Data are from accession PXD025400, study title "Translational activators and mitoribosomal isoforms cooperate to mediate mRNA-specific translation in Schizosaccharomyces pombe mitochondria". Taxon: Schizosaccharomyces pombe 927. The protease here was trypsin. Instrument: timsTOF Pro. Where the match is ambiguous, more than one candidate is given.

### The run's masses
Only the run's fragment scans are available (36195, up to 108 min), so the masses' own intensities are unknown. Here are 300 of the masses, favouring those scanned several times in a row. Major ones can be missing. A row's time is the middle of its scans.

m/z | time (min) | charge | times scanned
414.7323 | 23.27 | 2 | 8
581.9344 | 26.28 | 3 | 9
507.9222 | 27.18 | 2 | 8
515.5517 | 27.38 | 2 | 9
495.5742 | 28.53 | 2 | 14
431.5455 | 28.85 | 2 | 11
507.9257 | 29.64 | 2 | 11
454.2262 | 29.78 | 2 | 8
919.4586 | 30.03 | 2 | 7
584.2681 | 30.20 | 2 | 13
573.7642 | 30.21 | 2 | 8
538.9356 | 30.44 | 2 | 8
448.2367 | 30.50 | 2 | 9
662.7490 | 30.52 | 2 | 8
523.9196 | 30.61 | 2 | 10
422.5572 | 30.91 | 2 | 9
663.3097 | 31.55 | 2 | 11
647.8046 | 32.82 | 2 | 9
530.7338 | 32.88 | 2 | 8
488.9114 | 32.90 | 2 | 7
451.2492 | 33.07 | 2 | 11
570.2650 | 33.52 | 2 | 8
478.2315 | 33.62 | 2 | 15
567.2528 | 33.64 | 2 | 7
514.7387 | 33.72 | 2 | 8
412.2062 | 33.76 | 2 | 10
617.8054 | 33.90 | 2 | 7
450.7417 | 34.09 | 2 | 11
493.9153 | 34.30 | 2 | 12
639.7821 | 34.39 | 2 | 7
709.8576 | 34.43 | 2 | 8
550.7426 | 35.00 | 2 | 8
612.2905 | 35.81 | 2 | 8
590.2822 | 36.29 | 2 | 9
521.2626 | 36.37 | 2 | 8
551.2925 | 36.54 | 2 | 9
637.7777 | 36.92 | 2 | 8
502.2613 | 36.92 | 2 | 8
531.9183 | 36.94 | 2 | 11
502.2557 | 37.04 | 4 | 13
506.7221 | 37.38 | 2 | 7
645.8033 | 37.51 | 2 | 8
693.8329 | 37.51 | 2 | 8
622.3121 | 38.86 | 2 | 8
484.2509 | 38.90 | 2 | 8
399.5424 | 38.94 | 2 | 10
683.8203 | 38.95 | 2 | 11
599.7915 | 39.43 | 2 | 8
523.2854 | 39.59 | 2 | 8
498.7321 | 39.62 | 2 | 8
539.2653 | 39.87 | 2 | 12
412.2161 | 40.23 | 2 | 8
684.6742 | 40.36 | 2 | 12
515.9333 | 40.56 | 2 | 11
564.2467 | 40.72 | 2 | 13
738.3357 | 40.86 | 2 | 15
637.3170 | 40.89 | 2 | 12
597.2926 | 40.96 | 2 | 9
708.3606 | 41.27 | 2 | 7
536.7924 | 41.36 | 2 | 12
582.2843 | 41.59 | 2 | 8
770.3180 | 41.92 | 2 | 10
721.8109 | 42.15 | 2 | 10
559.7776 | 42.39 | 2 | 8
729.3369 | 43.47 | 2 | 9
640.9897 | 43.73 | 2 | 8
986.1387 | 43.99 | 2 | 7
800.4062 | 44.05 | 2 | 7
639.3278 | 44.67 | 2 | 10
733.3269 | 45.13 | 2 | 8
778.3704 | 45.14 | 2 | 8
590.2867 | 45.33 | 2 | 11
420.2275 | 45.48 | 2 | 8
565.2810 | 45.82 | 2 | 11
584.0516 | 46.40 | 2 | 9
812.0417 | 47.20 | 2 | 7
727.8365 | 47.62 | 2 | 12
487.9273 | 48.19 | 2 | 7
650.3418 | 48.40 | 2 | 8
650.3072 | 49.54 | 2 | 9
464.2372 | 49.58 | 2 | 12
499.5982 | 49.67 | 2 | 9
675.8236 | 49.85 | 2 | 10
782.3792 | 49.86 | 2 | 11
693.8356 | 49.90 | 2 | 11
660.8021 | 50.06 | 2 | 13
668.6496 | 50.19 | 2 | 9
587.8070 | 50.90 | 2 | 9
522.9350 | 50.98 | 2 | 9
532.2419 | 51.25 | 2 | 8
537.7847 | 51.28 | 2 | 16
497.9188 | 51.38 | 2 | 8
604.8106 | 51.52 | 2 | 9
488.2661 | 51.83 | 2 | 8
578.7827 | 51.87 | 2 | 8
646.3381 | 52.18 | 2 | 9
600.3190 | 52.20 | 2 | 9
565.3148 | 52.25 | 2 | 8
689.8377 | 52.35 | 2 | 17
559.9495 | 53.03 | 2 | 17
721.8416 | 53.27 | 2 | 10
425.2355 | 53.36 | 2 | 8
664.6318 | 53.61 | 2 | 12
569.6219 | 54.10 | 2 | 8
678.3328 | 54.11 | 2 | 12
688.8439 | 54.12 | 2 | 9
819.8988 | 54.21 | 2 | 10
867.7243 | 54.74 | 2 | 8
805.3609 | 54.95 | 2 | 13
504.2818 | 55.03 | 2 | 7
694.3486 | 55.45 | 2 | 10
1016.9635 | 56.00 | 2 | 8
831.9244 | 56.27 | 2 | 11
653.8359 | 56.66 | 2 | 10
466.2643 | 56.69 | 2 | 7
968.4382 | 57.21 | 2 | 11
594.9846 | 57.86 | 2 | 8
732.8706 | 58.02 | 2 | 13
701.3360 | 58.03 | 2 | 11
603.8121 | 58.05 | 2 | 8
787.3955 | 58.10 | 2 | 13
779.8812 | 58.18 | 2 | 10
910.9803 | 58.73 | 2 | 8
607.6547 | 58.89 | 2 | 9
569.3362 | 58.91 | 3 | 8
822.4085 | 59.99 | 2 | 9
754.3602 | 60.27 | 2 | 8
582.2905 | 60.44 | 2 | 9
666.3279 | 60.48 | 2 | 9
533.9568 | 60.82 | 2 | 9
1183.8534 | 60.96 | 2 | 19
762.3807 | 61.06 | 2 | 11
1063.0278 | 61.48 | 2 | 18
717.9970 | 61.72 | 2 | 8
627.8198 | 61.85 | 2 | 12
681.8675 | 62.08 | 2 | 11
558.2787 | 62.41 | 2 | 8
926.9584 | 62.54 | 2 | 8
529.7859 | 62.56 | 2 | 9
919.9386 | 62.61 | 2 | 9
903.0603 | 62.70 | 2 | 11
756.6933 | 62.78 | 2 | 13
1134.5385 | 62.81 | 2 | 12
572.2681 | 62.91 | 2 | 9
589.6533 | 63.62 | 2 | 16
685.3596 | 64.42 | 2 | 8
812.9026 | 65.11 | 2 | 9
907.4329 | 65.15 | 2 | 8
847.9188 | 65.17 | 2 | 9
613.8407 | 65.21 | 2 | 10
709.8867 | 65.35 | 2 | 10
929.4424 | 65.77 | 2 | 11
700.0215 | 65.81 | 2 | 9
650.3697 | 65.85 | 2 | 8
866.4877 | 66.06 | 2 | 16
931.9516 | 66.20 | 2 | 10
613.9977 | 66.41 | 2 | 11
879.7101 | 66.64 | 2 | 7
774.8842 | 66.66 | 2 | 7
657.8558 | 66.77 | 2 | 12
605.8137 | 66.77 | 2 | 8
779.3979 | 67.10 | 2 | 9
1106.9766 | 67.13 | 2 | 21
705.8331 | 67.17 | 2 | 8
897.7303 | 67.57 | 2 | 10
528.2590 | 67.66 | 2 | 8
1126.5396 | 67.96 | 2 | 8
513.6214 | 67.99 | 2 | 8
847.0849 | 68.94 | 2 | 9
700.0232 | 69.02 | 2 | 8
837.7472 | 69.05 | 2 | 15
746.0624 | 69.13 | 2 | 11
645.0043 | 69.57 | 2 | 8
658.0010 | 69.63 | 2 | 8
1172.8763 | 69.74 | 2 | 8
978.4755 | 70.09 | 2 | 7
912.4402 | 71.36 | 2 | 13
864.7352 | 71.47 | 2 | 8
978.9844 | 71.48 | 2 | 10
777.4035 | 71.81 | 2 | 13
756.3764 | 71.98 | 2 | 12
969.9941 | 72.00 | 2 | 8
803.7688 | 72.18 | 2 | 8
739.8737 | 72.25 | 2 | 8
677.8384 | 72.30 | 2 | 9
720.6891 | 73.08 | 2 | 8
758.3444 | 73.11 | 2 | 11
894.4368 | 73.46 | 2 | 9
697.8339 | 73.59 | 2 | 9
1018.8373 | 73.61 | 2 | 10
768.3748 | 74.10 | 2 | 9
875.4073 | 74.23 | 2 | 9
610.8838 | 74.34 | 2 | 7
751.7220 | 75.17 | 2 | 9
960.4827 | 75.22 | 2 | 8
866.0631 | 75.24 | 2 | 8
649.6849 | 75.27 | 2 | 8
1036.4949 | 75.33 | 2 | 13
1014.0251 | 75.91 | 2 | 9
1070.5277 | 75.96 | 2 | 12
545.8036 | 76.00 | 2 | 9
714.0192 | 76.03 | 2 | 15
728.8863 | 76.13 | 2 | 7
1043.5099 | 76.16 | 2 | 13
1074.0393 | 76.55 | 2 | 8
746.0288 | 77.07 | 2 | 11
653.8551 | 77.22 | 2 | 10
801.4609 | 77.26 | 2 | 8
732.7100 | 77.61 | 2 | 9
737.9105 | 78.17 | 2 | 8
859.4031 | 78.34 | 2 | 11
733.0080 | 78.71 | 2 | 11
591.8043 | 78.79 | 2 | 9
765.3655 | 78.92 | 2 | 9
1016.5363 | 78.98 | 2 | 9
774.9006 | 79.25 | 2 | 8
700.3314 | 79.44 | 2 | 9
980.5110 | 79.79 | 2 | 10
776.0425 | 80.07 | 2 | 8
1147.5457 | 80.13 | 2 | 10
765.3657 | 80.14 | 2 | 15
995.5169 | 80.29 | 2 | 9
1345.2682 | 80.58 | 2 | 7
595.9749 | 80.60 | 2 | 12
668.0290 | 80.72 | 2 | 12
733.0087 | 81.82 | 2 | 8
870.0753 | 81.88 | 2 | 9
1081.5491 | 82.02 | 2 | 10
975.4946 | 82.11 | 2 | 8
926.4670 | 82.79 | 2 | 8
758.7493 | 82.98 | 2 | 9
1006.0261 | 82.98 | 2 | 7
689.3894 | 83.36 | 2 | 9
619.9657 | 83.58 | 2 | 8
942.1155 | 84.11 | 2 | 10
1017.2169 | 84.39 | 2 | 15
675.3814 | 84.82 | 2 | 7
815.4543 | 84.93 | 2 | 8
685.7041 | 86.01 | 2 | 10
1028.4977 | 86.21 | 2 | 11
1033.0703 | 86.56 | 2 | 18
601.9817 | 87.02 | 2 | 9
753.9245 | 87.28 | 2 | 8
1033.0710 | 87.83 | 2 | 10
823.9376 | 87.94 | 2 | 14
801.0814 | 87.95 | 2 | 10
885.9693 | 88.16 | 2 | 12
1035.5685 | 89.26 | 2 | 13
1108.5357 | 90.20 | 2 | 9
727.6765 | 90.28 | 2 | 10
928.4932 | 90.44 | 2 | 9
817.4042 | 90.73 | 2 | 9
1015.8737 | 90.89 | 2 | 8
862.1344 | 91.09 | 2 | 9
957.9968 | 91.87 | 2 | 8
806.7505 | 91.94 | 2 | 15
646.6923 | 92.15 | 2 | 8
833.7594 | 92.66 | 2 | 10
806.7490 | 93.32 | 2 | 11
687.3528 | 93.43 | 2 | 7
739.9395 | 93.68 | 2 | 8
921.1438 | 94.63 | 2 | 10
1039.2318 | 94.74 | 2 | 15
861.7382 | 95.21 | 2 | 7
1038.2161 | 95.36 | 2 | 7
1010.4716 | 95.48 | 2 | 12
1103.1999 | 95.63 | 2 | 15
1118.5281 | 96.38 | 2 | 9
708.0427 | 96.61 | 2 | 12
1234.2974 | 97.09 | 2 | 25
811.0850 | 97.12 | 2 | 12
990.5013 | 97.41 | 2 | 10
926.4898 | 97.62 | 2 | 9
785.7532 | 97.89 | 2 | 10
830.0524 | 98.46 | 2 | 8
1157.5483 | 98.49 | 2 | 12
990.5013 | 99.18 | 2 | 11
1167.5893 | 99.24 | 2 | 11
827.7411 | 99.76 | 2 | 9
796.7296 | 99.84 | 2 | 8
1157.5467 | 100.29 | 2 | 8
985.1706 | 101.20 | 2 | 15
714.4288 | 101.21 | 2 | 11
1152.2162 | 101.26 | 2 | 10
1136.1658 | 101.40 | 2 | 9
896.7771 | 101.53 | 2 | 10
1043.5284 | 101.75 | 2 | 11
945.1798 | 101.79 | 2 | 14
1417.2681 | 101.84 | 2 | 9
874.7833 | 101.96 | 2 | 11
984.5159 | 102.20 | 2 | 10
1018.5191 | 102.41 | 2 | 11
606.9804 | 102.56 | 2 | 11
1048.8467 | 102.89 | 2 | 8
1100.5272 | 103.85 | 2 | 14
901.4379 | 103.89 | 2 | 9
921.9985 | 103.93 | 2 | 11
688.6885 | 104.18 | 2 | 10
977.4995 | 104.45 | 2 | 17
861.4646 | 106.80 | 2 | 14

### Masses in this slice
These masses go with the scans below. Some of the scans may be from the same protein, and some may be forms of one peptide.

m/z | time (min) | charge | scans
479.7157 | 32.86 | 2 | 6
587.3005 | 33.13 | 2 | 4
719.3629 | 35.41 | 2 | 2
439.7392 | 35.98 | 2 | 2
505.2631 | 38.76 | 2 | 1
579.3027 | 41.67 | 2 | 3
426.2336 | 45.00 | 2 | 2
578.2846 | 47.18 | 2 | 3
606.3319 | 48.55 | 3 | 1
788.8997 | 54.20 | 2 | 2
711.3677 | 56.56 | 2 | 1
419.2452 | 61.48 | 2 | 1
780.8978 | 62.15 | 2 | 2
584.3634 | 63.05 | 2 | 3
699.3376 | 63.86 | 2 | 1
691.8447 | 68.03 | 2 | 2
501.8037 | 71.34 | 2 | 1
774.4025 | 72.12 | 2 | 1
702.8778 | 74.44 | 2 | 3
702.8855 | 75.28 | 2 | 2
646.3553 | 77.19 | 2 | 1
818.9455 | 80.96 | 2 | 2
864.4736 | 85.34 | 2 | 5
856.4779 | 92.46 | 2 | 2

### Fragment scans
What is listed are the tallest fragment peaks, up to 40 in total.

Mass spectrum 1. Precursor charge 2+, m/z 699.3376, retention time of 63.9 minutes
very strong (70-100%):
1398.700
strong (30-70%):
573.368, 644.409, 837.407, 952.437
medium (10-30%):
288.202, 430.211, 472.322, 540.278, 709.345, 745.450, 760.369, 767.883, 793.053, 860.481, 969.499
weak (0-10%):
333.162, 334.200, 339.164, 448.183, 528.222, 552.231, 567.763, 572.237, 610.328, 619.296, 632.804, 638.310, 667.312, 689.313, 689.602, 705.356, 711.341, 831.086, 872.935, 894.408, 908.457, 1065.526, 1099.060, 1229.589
Labelled peaks: 638.310 y5; 709.345 y6; 837.407 y8; 952.437 y9; 1065.526 y10; 333.162 b4; 689.313 b8; 760.369 b9
ID: FGGALDGAAQEFSK
Estimated probability: 90%

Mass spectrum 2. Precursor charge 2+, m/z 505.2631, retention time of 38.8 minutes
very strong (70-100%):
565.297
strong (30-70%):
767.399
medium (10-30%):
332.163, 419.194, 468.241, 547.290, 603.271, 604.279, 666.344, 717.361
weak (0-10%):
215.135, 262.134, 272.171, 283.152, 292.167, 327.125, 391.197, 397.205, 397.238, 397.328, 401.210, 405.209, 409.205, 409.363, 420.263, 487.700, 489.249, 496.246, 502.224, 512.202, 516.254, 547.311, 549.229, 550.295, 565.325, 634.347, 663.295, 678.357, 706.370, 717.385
Labelled peaks: 397.205 y3; 468.241 y4; 565.297 y5; 283.152 y5++; 666.344 y6; 767.399 y7; 547.290 y5-H2O; 215.135 a2; 419.194 int PAYS
ID: EITTPAYSK
Estimated probability: 99%

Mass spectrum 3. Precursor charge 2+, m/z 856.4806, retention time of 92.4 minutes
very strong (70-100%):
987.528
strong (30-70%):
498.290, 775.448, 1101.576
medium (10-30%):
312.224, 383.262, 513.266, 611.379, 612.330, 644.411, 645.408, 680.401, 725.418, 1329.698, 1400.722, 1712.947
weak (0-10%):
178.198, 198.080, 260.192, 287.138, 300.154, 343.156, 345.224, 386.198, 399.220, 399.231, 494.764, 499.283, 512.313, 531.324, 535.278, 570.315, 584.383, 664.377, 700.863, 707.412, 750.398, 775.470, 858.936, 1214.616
Labelled peaks: 345.224 y3; 531.324 y5; 644.411 y6; 775.448 y7; 987.528 y9; 1101.576 y10; 1329.698 y12; 1400.722 y13; 700.863 y13++; 750.398 y14++; 312.224 b3; 383.262 b4; 498.290 b5; 611.379 b6; 725.418 b7; 707.412 b7-H2O; 300.154 int ADI
ID: VIVADINPDMLSVGLR
Estimated probability: 99%

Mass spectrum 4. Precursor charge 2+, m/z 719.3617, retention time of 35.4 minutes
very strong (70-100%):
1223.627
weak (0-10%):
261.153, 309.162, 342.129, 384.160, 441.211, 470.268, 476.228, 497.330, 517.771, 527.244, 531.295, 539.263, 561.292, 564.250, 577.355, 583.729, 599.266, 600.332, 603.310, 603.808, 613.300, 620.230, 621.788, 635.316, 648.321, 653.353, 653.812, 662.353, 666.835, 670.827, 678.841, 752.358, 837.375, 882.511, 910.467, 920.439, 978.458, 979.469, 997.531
Labelled peaks: 882.511 y7; 997.531 y8; 1223.627 y10; 603.310 y10-H2O++; 603.808 y10-NH3++; 342.129 int PED; 599.266 int PEDEK
ID: DVPEDEKEHLVK
Estimated probability: 90%

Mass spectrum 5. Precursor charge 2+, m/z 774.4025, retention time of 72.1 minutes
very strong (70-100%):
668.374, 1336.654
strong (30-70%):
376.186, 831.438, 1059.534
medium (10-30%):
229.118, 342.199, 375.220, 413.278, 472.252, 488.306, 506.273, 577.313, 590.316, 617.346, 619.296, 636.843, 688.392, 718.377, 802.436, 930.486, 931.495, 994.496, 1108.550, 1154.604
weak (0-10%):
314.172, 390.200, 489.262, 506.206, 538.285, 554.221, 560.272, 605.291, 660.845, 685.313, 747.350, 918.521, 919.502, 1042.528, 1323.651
Labelled peaks: 375.220 y3; 488.306 y4; 617.346 y5; 688.392 y6; 802.436 y7; 930.486 y8; 1059.534 y9; 229.118 b2; 376.186 b3; 489.262 b4; 1154.604 y10-H2O; 314.172 int AEI; 342.199 int ILD; 390.200 int EFI
ID: VEFIEQNAEILDK
Estimated probability: 99%

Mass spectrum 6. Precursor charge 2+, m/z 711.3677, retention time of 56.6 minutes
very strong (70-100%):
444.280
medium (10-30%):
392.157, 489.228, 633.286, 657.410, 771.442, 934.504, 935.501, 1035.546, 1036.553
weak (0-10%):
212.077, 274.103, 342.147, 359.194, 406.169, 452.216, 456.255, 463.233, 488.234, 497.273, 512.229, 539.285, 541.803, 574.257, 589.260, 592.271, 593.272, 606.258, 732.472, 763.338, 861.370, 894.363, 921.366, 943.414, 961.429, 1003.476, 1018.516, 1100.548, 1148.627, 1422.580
Labelled peaks: 444.280 y4; 934.504 y8; 1035.546 y9; 1148.627 y10; 274.103 b3; 488.234 b5; 1018.516 y9-NH3; 633.286 b6-H2O; 861.370 b8-H2O; 961.429 b9-NH3; 392.157 int YNN
ID: GSELTYNNVPISK
Estimated probability: 90%

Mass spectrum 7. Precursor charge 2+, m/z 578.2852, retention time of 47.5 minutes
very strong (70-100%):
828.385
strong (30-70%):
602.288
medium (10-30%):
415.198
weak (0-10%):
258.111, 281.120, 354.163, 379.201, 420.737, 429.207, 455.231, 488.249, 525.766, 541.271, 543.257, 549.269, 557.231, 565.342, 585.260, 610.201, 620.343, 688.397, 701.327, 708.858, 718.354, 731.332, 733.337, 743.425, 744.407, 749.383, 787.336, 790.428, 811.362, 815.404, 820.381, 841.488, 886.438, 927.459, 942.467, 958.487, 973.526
Labelled peaks: 602.288 y5; 731.332 y6; 828.385 y7; 927.459 y8; 585.260 y5-NH3; 811.362 y7-NH3; 455.231 y8-H2O++
ID: DIVPEPENSR
Estimated probability: 90%

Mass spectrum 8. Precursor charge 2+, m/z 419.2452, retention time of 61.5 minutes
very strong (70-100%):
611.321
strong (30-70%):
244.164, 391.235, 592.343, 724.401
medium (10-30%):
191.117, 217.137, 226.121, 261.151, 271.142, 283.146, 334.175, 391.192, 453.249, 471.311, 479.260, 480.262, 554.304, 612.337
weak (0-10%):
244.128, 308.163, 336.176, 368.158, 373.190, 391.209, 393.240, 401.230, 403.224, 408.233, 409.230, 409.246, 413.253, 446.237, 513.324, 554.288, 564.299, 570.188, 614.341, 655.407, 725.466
Labelled peaks: 244.164 y2; 391.235 y3; 554.304 y4; 611.321 y5; 724.401 y6; 334.175 int LGY
ID: LLGYFPK
Estimated probability: 99%

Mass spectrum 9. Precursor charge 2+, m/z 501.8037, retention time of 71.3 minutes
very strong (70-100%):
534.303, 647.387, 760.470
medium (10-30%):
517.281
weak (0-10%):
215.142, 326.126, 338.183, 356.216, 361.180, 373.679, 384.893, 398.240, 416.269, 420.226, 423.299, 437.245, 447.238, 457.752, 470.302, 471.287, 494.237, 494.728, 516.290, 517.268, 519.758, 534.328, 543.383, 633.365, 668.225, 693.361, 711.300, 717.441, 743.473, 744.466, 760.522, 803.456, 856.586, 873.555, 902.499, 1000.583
Labelled peaks: 338.183 y2; 534.303 y4; 647.387 y5; 760.470 y6; 873.555 y7; 356.216 b3; 420.226 y3-NH3; 516.290 y4-H2O; 517.281 y4-NH3; 215.142 a2; 423.299 int LLPV
ID: EILLPVYR
Estimated probability: 99%

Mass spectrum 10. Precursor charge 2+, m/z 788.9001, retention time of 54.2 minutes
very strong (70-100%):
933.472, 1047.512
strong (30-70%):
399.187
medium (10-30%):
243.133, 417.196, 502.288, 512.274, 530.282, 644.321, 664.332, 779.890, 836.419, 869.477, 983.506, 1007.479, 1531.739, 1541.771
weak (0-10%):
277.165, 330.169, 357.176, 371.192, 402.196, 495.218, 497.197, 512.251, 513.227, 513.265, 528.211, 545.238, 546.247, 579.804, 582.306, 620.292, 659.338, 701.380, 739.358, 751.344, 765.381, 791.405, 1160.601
Labelled peaks: 664.332 y6; 765.381 y7; 836.419 y8; 933.472 y9; 1047.512 y10; 1160.601 y11; 243.133 b2; 330.169 b3; 417.196 b4; 530.282 b5; 644.321 b6; 701.380 y7-CH4SO; 869.477 y9-CH4SO; 399.187 b4-H2O; 512.274 b5-H2O; 502.288 a5; 779.890 p-H2O++; 402.196 int SSIN; 545.238 int PATGM(ox)A
ID: IESSINPATGM(ox)ALEK
Estimated probability: 99%

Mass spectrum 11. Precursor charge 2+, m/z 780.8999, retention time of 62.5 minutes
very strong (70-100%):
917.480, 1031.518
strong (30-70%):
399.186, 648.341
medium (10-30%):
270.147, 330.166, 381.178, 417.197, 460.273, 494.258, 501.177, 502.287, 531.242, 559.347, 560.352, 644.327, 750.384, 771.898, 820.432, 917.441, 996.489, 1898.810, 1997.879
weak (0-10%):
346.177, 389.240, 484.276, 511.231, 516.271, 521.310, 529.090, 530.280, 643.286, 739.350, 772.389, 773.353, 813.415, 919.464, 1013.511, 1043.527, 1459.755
Against scan 10, this peptide measures about 16.00 Da lighter. The peaks in common include scan 10's b3, b4, b5 and b6. Moved by the same mass: scan 10's y6 to 648.341, y8 to 820.432, y9 to 917.480, y10 to 1031.518.
Labelled peaks: 389.240 y3; 460.273 y4; 648.341 y6; 820.432 y8; 917.480 y9; 1031.518 y10; 516.271 y10++; 330.166 b3; 417.197 b4; 530.280 b5; 644.327 b6; 1013.511 y10-H2O; 399.186 b4-H2O; 502.287 a5; 771.898 p-H2O++; 772.389 p-NH3++; 270.147 int PAT
ID: IESSINPATGMALEK
Estimated probability: 99%

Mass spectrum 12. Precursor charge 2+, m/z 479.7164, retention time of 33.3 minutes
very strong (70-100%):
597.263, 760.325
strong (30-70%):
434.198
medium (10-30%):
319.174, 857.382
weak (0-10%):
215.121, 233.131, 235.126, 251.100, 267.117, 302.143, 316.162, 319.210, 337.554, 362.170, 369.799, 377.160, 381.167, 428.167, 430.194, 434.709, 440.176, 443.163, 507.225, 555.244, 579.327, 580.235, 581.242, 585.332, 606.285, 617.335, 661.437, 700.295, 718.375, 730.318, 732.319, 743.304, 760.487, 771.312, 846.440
Labelled peaks: 319.174 y3; 434.198 y4; 597.263 y5; 760.325 y6; 857.382 y7; 362.170 b3; 302.143 y3-NH3; 580.235 y5-NH3; 743.304 y6-NH3; 507.225 b4-H2O
ID: TPYYDSGR
Estimated probability: 99%

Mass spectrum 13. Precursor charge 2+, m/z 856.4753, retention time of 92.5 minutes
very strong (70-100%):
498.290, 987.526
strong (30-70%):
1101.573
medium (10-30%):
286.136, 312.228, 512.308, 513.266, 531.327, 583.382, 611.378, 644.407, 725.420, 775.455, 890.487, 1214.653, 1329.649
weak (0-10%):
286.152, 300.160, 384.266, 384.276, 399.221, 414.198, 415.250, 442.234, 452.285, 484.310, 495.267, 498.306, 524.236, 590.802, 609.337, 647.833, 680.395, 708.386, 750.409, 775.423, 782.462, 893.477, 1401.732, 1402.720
The same precursor as scan 3 and at about the same time. Recurring here: scan 3's b6, b7, y5, y6, y7, y9, y10 and y14++.
Labelled peaks: 531.327 y5; 644.407 y6; 775.455 y7; 890.487 y8; 987.526 y9; 1101.573 y10; 1214.653 y11; 750.409 y14++; 312.228 b3; 498.290 b5; 611.378 b6; 725.420 b7; 708.386 b7-NH3; 583.382 a6; 399.221 int IVAD; 414.198 int ADIN
ID: VIVADINPDMLSVGLR
Estimated probability: 99%

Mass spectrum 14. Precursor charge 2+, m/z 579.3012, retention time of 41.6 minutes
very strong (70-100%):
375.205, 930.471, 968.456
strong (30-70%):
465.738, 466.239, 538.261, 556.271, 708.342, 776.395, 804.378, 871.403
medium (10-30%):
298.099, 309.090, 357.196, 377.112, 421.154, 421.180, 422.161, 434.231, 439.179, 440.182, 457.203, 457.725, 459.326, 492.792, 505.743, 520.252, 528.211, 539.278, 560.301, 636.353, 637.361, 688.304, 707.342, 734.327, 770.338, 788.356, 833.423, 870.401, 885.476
Labelled peaks: 375.205 y3; 776.395 y7; 833.423 y8; 930.471 y9; 465.738 y9++; 357.196 y3-H2O; 457.203 int PGNST; 556.271 int PGNSTV; 466.239 y9++ 13C
ID: LNPGNSTVPMK
Estimated probability: 90%

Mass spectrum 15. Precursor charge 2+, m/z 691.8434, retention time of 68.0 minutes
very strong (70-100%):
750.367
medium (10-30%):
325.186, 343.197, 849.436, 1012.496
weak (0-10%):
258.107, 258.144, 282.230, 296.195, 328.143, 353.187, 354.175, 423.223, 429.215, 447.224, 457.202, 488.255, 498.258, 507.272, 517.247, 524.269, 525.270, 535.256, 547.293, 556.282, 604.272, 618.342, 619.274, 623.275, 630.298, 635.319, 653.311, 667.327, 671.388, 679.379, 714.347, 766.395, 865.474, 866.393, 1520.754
Labelled peaks: 423.223 y3; 524.269 y4; 653.311 y5; 750.367 y6; 849.436 y7; 1012.496 y8; 258.107 b3; 258.144 y2-H2O; 353.187 b4-H2O
ID: EAGIYVPETFEK
Estimated probability: 99%

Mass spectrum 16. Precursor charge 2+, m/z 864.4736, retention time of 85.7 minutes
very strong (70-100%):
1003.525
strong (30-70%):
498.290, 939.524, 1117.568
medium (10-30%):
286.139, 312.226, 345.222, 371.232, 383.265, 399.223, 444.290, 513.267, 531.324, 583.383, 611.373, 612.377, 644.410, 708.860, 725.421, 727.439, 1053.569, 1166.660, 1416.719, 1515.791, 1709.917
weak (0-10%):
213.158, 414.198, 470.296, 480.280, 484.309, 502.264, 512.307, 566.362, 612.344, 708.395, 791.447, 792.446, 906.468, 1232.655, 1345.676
Against scan 3, this peptide measures about 15.99 Da heavier. Recurring here: that scan's b3, b4, b5, b6, b7, y3, y5 and y6. Shifted by that mass: scan 3's y7 to 791.447, y9 to 1003.525, y10 to 1117.568, y12 to 1345.676, y13 to 1416.719.
Labelled peaks: 345.222 y3; 444.290 y4; 531.324 y5; 644.410 y6; 791.447 y7; 906.468 y8; 1003.525 y9; 502.264 y9++; 1117.568 y10; 1345.676 y12; 1416.719 y13; 708.860 y13++; 1515.791 y14; 213.158 b2; 312.226 b3; 383.265 b4; 498.290 b5; 611.373 b6; 725.421 b7; 939.524 y9-CH4SO; 1053.569 y10-CH4SO; 480.280 b5-H2O; 708.395 b7-NH3; 470.296 a5; 583.383 a6; 286.139 int VAD; 399.223 int IVAD; 414.198 int ADIN
ID: VIVADINPDM(ox)LSVGLR
Estimated probability: 99%

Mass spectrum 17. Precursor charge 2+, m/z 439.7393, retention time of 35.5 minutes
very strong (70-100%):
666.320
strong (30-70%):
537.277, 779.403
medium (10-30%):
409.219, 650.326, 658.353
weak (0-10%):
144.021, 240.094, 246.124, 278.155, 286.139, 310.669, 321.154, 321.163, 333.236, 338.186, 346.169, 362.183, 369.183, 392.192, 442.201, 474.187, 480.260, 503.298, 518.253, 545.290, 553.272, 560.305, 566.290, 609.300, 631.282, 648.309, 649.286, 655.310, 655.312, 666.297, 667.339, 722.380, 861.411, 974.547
Labelled peaks: 409.219 y3; 537.277 y4; 666.320 y5; 779.403 y6; 321.154 y2-NH3; 392.192 y3-NH3; 648.309 y5-H2O
ID: VLEQAYR
Estimated probability: 99%

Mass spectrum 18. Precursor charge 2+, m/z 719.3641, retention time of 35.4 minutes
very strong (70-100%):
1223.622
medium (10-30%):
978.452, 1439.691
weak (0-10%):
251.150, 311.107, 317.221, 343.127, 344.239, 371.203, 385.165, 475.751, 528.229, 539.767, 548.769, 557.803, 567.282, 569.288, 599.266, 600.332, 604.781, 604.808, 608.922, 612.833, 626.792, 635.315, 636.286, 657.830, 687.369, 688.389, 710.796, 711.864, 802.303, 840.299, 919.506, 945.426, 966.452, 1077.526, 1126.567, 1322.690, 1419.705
Labelled peaks: 1126.567 y9; 1223.622 y10; 1322.690 y11; 251.150 int HL; 599.266 int PEDEK
ID: DVPEDEKEHLVK
Estimated probability: 90%

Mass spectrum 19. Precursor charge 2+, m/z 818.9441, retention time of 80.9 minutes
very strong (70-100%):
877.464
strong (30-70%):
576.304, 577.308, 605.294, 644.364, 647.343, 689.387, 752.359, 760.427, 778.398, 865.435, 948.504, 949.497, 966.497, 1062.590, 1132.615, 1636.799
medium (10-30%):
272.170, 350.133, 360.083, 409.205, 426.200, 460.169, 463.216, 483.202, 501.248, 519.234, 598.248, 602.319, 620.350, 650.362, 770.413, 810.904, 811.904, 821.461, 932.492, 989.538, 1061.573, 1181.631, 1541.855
Labelled peaks: 778.398 y7; 877.464 y8; 948.504 y9; 1061.573 y10; 1132.615 y11; 576.304 b5; 689.387 b6; 760.427 b7; 350.133 int DYA
ID: LLDYALAVENVTTSK
Estimated probability: 90%

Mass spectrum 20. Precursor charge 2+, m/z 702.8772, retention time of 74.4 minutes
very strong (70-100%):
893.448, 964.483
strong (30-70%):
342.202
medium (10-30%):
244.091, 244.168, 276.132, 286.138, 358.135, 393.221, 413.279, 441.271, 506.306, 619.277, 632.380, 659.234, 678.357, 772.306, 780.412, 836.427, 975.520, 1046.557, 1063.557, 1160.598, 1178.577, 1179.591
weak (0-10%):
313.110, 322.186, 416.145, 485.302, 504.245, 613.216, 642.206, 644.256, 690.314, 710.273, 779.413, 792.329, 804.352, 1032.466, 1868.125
Labelled peaks: 322.186 y2; 393.221 y3; 506.306 y4; 678.357 y6; 779.413 y7; 836.427 y8; 893.448 y9; 964.483 y10; 1063.557 y11; 1178.577 y12; 342.202 b3; 441.271 b4; 413.279 a4; 286.138 int DVA
ID: ILDVAGGTGDIAFR
Estimated probability: 99%

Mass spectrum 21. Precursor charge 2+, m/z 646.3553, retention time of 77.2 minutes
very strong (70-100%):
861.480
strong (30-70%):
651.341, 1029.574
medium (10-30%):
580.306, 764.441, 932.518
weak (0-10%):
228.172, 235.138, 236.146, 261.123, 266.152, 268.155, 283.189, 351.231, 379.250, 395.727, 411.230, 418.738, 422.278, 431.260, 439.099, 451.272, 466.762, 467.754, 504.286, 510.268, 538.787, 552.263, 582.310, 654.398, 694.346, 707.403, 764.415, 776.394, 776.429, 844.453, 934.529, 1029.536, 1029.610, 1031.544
Labelled peaks: 451.272 y3; 580.306 y4; 651.341 y5; 764.441 y6; 861.480 y7; 932.518 y8; 466.762 y8++; 1029.574 y9; 844.453 y7-NH3; 510.268 b5-H2O; 261.123 int YP
ID: VYPAPLAELYR
Estimated probability: 99%

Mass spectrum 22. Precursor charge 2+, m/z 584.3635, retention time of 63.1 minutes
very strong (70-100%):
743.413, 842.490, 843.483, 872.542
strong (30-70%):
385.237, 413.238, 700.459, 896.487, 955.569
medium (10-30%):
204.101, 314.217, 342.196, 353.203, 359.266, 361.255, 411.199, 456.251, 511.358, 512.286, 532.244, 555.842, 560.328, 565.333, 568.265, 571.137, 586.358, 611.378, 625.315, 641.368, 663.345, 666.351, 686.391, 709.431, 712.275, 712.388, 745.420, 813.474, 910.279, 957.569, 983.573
Labelled peaks: 686.391 y8; 743.413 y9; 842.490 y10; 955.569 y11; 456.251 y5-NH3; 413.238 y10-NH3++
ID: VLIVGGGVVAAGR
Estimated probability: 90%

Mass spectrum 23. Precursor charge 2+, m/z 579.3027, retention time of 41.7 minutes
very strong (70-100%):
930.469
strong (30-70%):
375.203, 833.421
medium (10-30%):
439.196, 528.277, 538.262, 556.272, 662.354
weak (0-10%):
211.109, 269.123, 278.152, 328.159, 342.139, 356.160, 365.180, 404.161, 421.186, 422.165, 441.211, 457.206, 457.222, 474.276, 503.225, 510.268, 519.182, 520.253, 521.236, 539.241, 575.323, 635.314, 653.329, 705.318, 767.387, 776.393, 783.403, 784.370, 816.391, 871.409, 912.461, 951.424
Same precursor as scan 14 and at about the same time. Shared peaks include that scan's y3, y7, y8 and y9.
Labelled peaks: 278.152 y2; 375.203 y3; 474.276 y4; 575.323 y5; 662.354 y6; 776.393 y7; 833.421 y8; 930.469 y9; 783.403 b8; 816.391 y8-NH3; 912.461 y9-H2O; 457.222 y9-NH3++; 211.109 b2-NH3; 365.180 b4-NH3; 269.123 int NPG; 457.206 int PGNST; 556.272 int PGNSTV
ID: LNPGNSTVPMK
Estimated probability: 99%

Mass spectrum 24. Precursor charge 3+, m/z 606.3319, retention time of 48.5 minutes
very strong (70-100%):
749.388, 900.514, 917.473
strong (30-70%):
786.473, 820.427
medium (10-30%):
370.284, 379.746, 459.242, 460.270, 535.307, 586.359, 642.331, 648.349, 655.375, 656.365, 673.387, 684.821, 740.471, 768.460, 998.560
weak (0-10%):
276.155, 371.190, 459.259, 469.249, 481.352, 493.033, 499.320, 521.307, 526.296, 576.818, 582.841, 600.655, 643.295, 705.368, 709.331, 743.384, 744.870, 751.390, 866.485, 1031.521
Compared with scan 11, the neutral mass is about 256.19 Da heavier. The peaks in common include that scan's y4, y6, y8, y9 and y10. Moved by the same mass: that scan's b3 to 586.359 (b5 here), b4 to 673.387 (b6 here), b5 to 786.473 (b7 here), b6 to 900.514 (b8 here).
Labelled peaks: 276.155 y2; 460.270 y4; 648.349 y6; 749.388 y7; 820.427 y8; 917.473 y9; 459.242 y9++; 1031.521 y10; 370.284 b3; 499.320 b4; 586.359 b5; 673.387 b6; 786.473 b7; 900.514 b8; 655.375 b6-H2O; 656.365 b6-NH3; 768.460 b7-H2O; 526.296 b10-NH3++; 576.818 b11-NH3++; 600.655 p-NH3+++
ID: KKIESSINPATGMALEK
Estimated probability: 99%

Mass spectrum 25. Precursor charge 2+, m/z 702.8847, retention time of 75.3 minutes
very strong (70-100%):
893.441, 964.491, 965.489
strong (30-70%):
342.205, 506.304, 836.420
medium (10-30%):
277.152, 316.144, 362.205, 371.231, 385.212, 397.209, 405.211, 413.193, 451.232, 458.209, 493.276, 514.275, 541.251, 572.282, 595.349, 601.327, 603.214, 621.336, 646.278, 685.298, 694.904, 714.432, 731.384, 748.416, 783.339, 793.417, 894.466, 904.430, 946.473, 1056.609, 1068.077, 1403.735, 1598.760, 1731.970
Same precursor as scan 20. Shared peaks include that scan's b3, y4, y8, y9 and y10.
Labelled peaks: 506.304 y4; 621.336 y5; 836.420 y8; 893.441 y9; 964.491 y10; 342.205 b3; 946.473 y10-H2O; 965.489 y10 13C
ID: ILDVAGGTGDIAFR
Estimated probability: 90%

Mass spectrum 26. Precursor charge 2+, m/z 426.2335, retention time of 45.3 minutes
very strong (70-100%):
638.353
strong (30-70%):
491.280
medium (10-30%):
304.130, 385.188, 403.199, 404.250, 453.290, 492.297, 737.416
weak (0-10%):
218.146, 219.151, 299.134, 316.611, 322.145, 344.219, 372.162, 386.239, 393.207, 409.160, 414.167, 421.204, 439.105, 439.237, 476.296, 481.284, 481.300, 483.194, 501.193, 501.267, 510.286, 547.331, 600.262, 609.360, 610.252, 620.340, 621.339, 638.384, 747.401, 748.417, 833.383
Labelled peaks: 218.146 y2; 404.250 y4; 491.280 y5; 638.353 y6; 737.416 y7; 386.239 y4-H2O; 620.340 y6-H2O; 421.204 int VFSS
ID: NVFSSVAK
Estimated probability: 99%

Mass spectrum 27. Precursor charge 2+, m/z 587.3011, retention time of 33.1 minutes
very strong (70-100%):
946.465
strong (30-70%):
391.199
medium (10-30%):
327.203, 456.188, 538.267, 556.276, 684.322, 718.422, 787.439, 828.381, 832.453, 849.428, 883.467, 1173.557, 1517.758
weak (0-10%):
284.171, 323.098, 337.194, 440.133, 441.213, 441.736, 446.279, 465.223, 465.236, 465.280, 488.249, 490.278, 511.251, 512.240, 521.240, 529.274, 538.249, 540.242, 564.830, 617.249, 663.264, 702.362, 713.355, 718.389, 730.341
Compared with scan 23, this peptide measures about 16.00 Da heavier. Moved by the same mass: that scan's y3 to 391.199, y4 to 490.278, y8 to 849.428, y9 to 946.465.
Labelled peaks: 391.199 y3; 490.278 y4; 849.428 y8; 946.465 y9; 684.322 b7; 327.203 y3-CH4SO; 465.223 y9-NH3++; 556.276 int PGNSTV
ID: LNPGNSTVPM(ox)K
Estimated probability: 90%

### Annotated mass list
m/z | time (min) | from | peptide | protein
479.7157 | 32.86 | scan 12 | TPYYDSGR | coq5
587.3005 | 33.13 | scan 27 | LNPGNSTVPM(ox)K | coq5
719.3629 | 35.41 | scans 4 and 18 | DVPEDEKEHLVK | coq5
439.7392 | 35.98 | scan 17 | VLEQAYR | coq5
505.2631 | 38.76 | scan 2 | EITTPAYSK | met8
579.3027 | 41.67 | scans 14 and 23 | LNPGNSTVPMK | coq5
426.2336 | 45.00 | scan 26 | NVFSSVAK | coq5
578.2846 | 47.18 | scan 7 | DIVPEPENSR | met8
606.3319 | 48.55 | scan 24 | KKIESSINPATGMALEK | met8
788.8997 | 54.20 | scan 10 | IESSINPATGM(ox)ALEK | met8
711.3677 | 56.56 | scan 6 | GSELTYNNVPISK | SPBC1703.07
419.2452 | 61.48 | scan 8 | LLGYFPK | met8
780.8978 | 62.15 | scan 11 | IESSINPATGMALEK | met8
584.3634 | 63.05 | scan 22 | VLIVGGGVVAAGR | met8
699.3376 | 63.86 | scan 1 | FGGALDGAAQEFSK | SPBC1703.07
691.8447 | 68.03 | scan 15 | EAGIYVPETFEK | SPBC1703.07
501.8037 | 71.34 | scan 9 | EILLPVYR | SPBC1703.07
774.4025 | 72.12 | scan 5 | VEFIEQNAEILDK | coq5
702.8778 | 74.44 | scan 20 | ILDVAGGTGDIAFR | coq5
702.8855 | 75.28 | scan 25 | ILDVAGGTGDIAFR | coq5
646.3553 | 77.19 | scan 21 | VYPAPLAELYR | coq5
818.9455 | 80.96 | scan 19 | LLDYALAVENVTTSK | SPBC1703.07
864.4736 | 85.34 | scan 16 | VIVADINPDM(ox)LSVGLR | coq5
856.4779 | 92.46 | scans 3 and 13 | VIVADINPDMLSVGLR | coq5

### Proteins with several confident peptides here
- Scans 1, 6, 9, 15 and 19: 5 peptides of Probable ATP-citrate synthase subunit 1 (SPBC1703.07, Q9P7W3). These scans cover residues 67-74, 301-312, 369-381, 455-468 and 523-537 of its 615 residues.
- Scans 2, 7, 8, 10, 11, 22 and 24: 6 peptides of Siroheme biosynthesis protein met8 (met8, O14172). These scans cover residues 25-37, 154-170, 180-189, 218-224 and 231-239 of its 264 residues.
- Scans 3, 4, 5, 12, 13, 14, 16, 17, 18, 20, 21, 23, 25, 26 and 27: 9 peptides of 2-methoxy-6-polyprenyl-1,4-benzoquinol methylase, mitochondrial (coq5, P87230). These scans cover residues 55-74, 99-123, 139-154, 159-179, 203-209 and 225-235 of its 305 residues.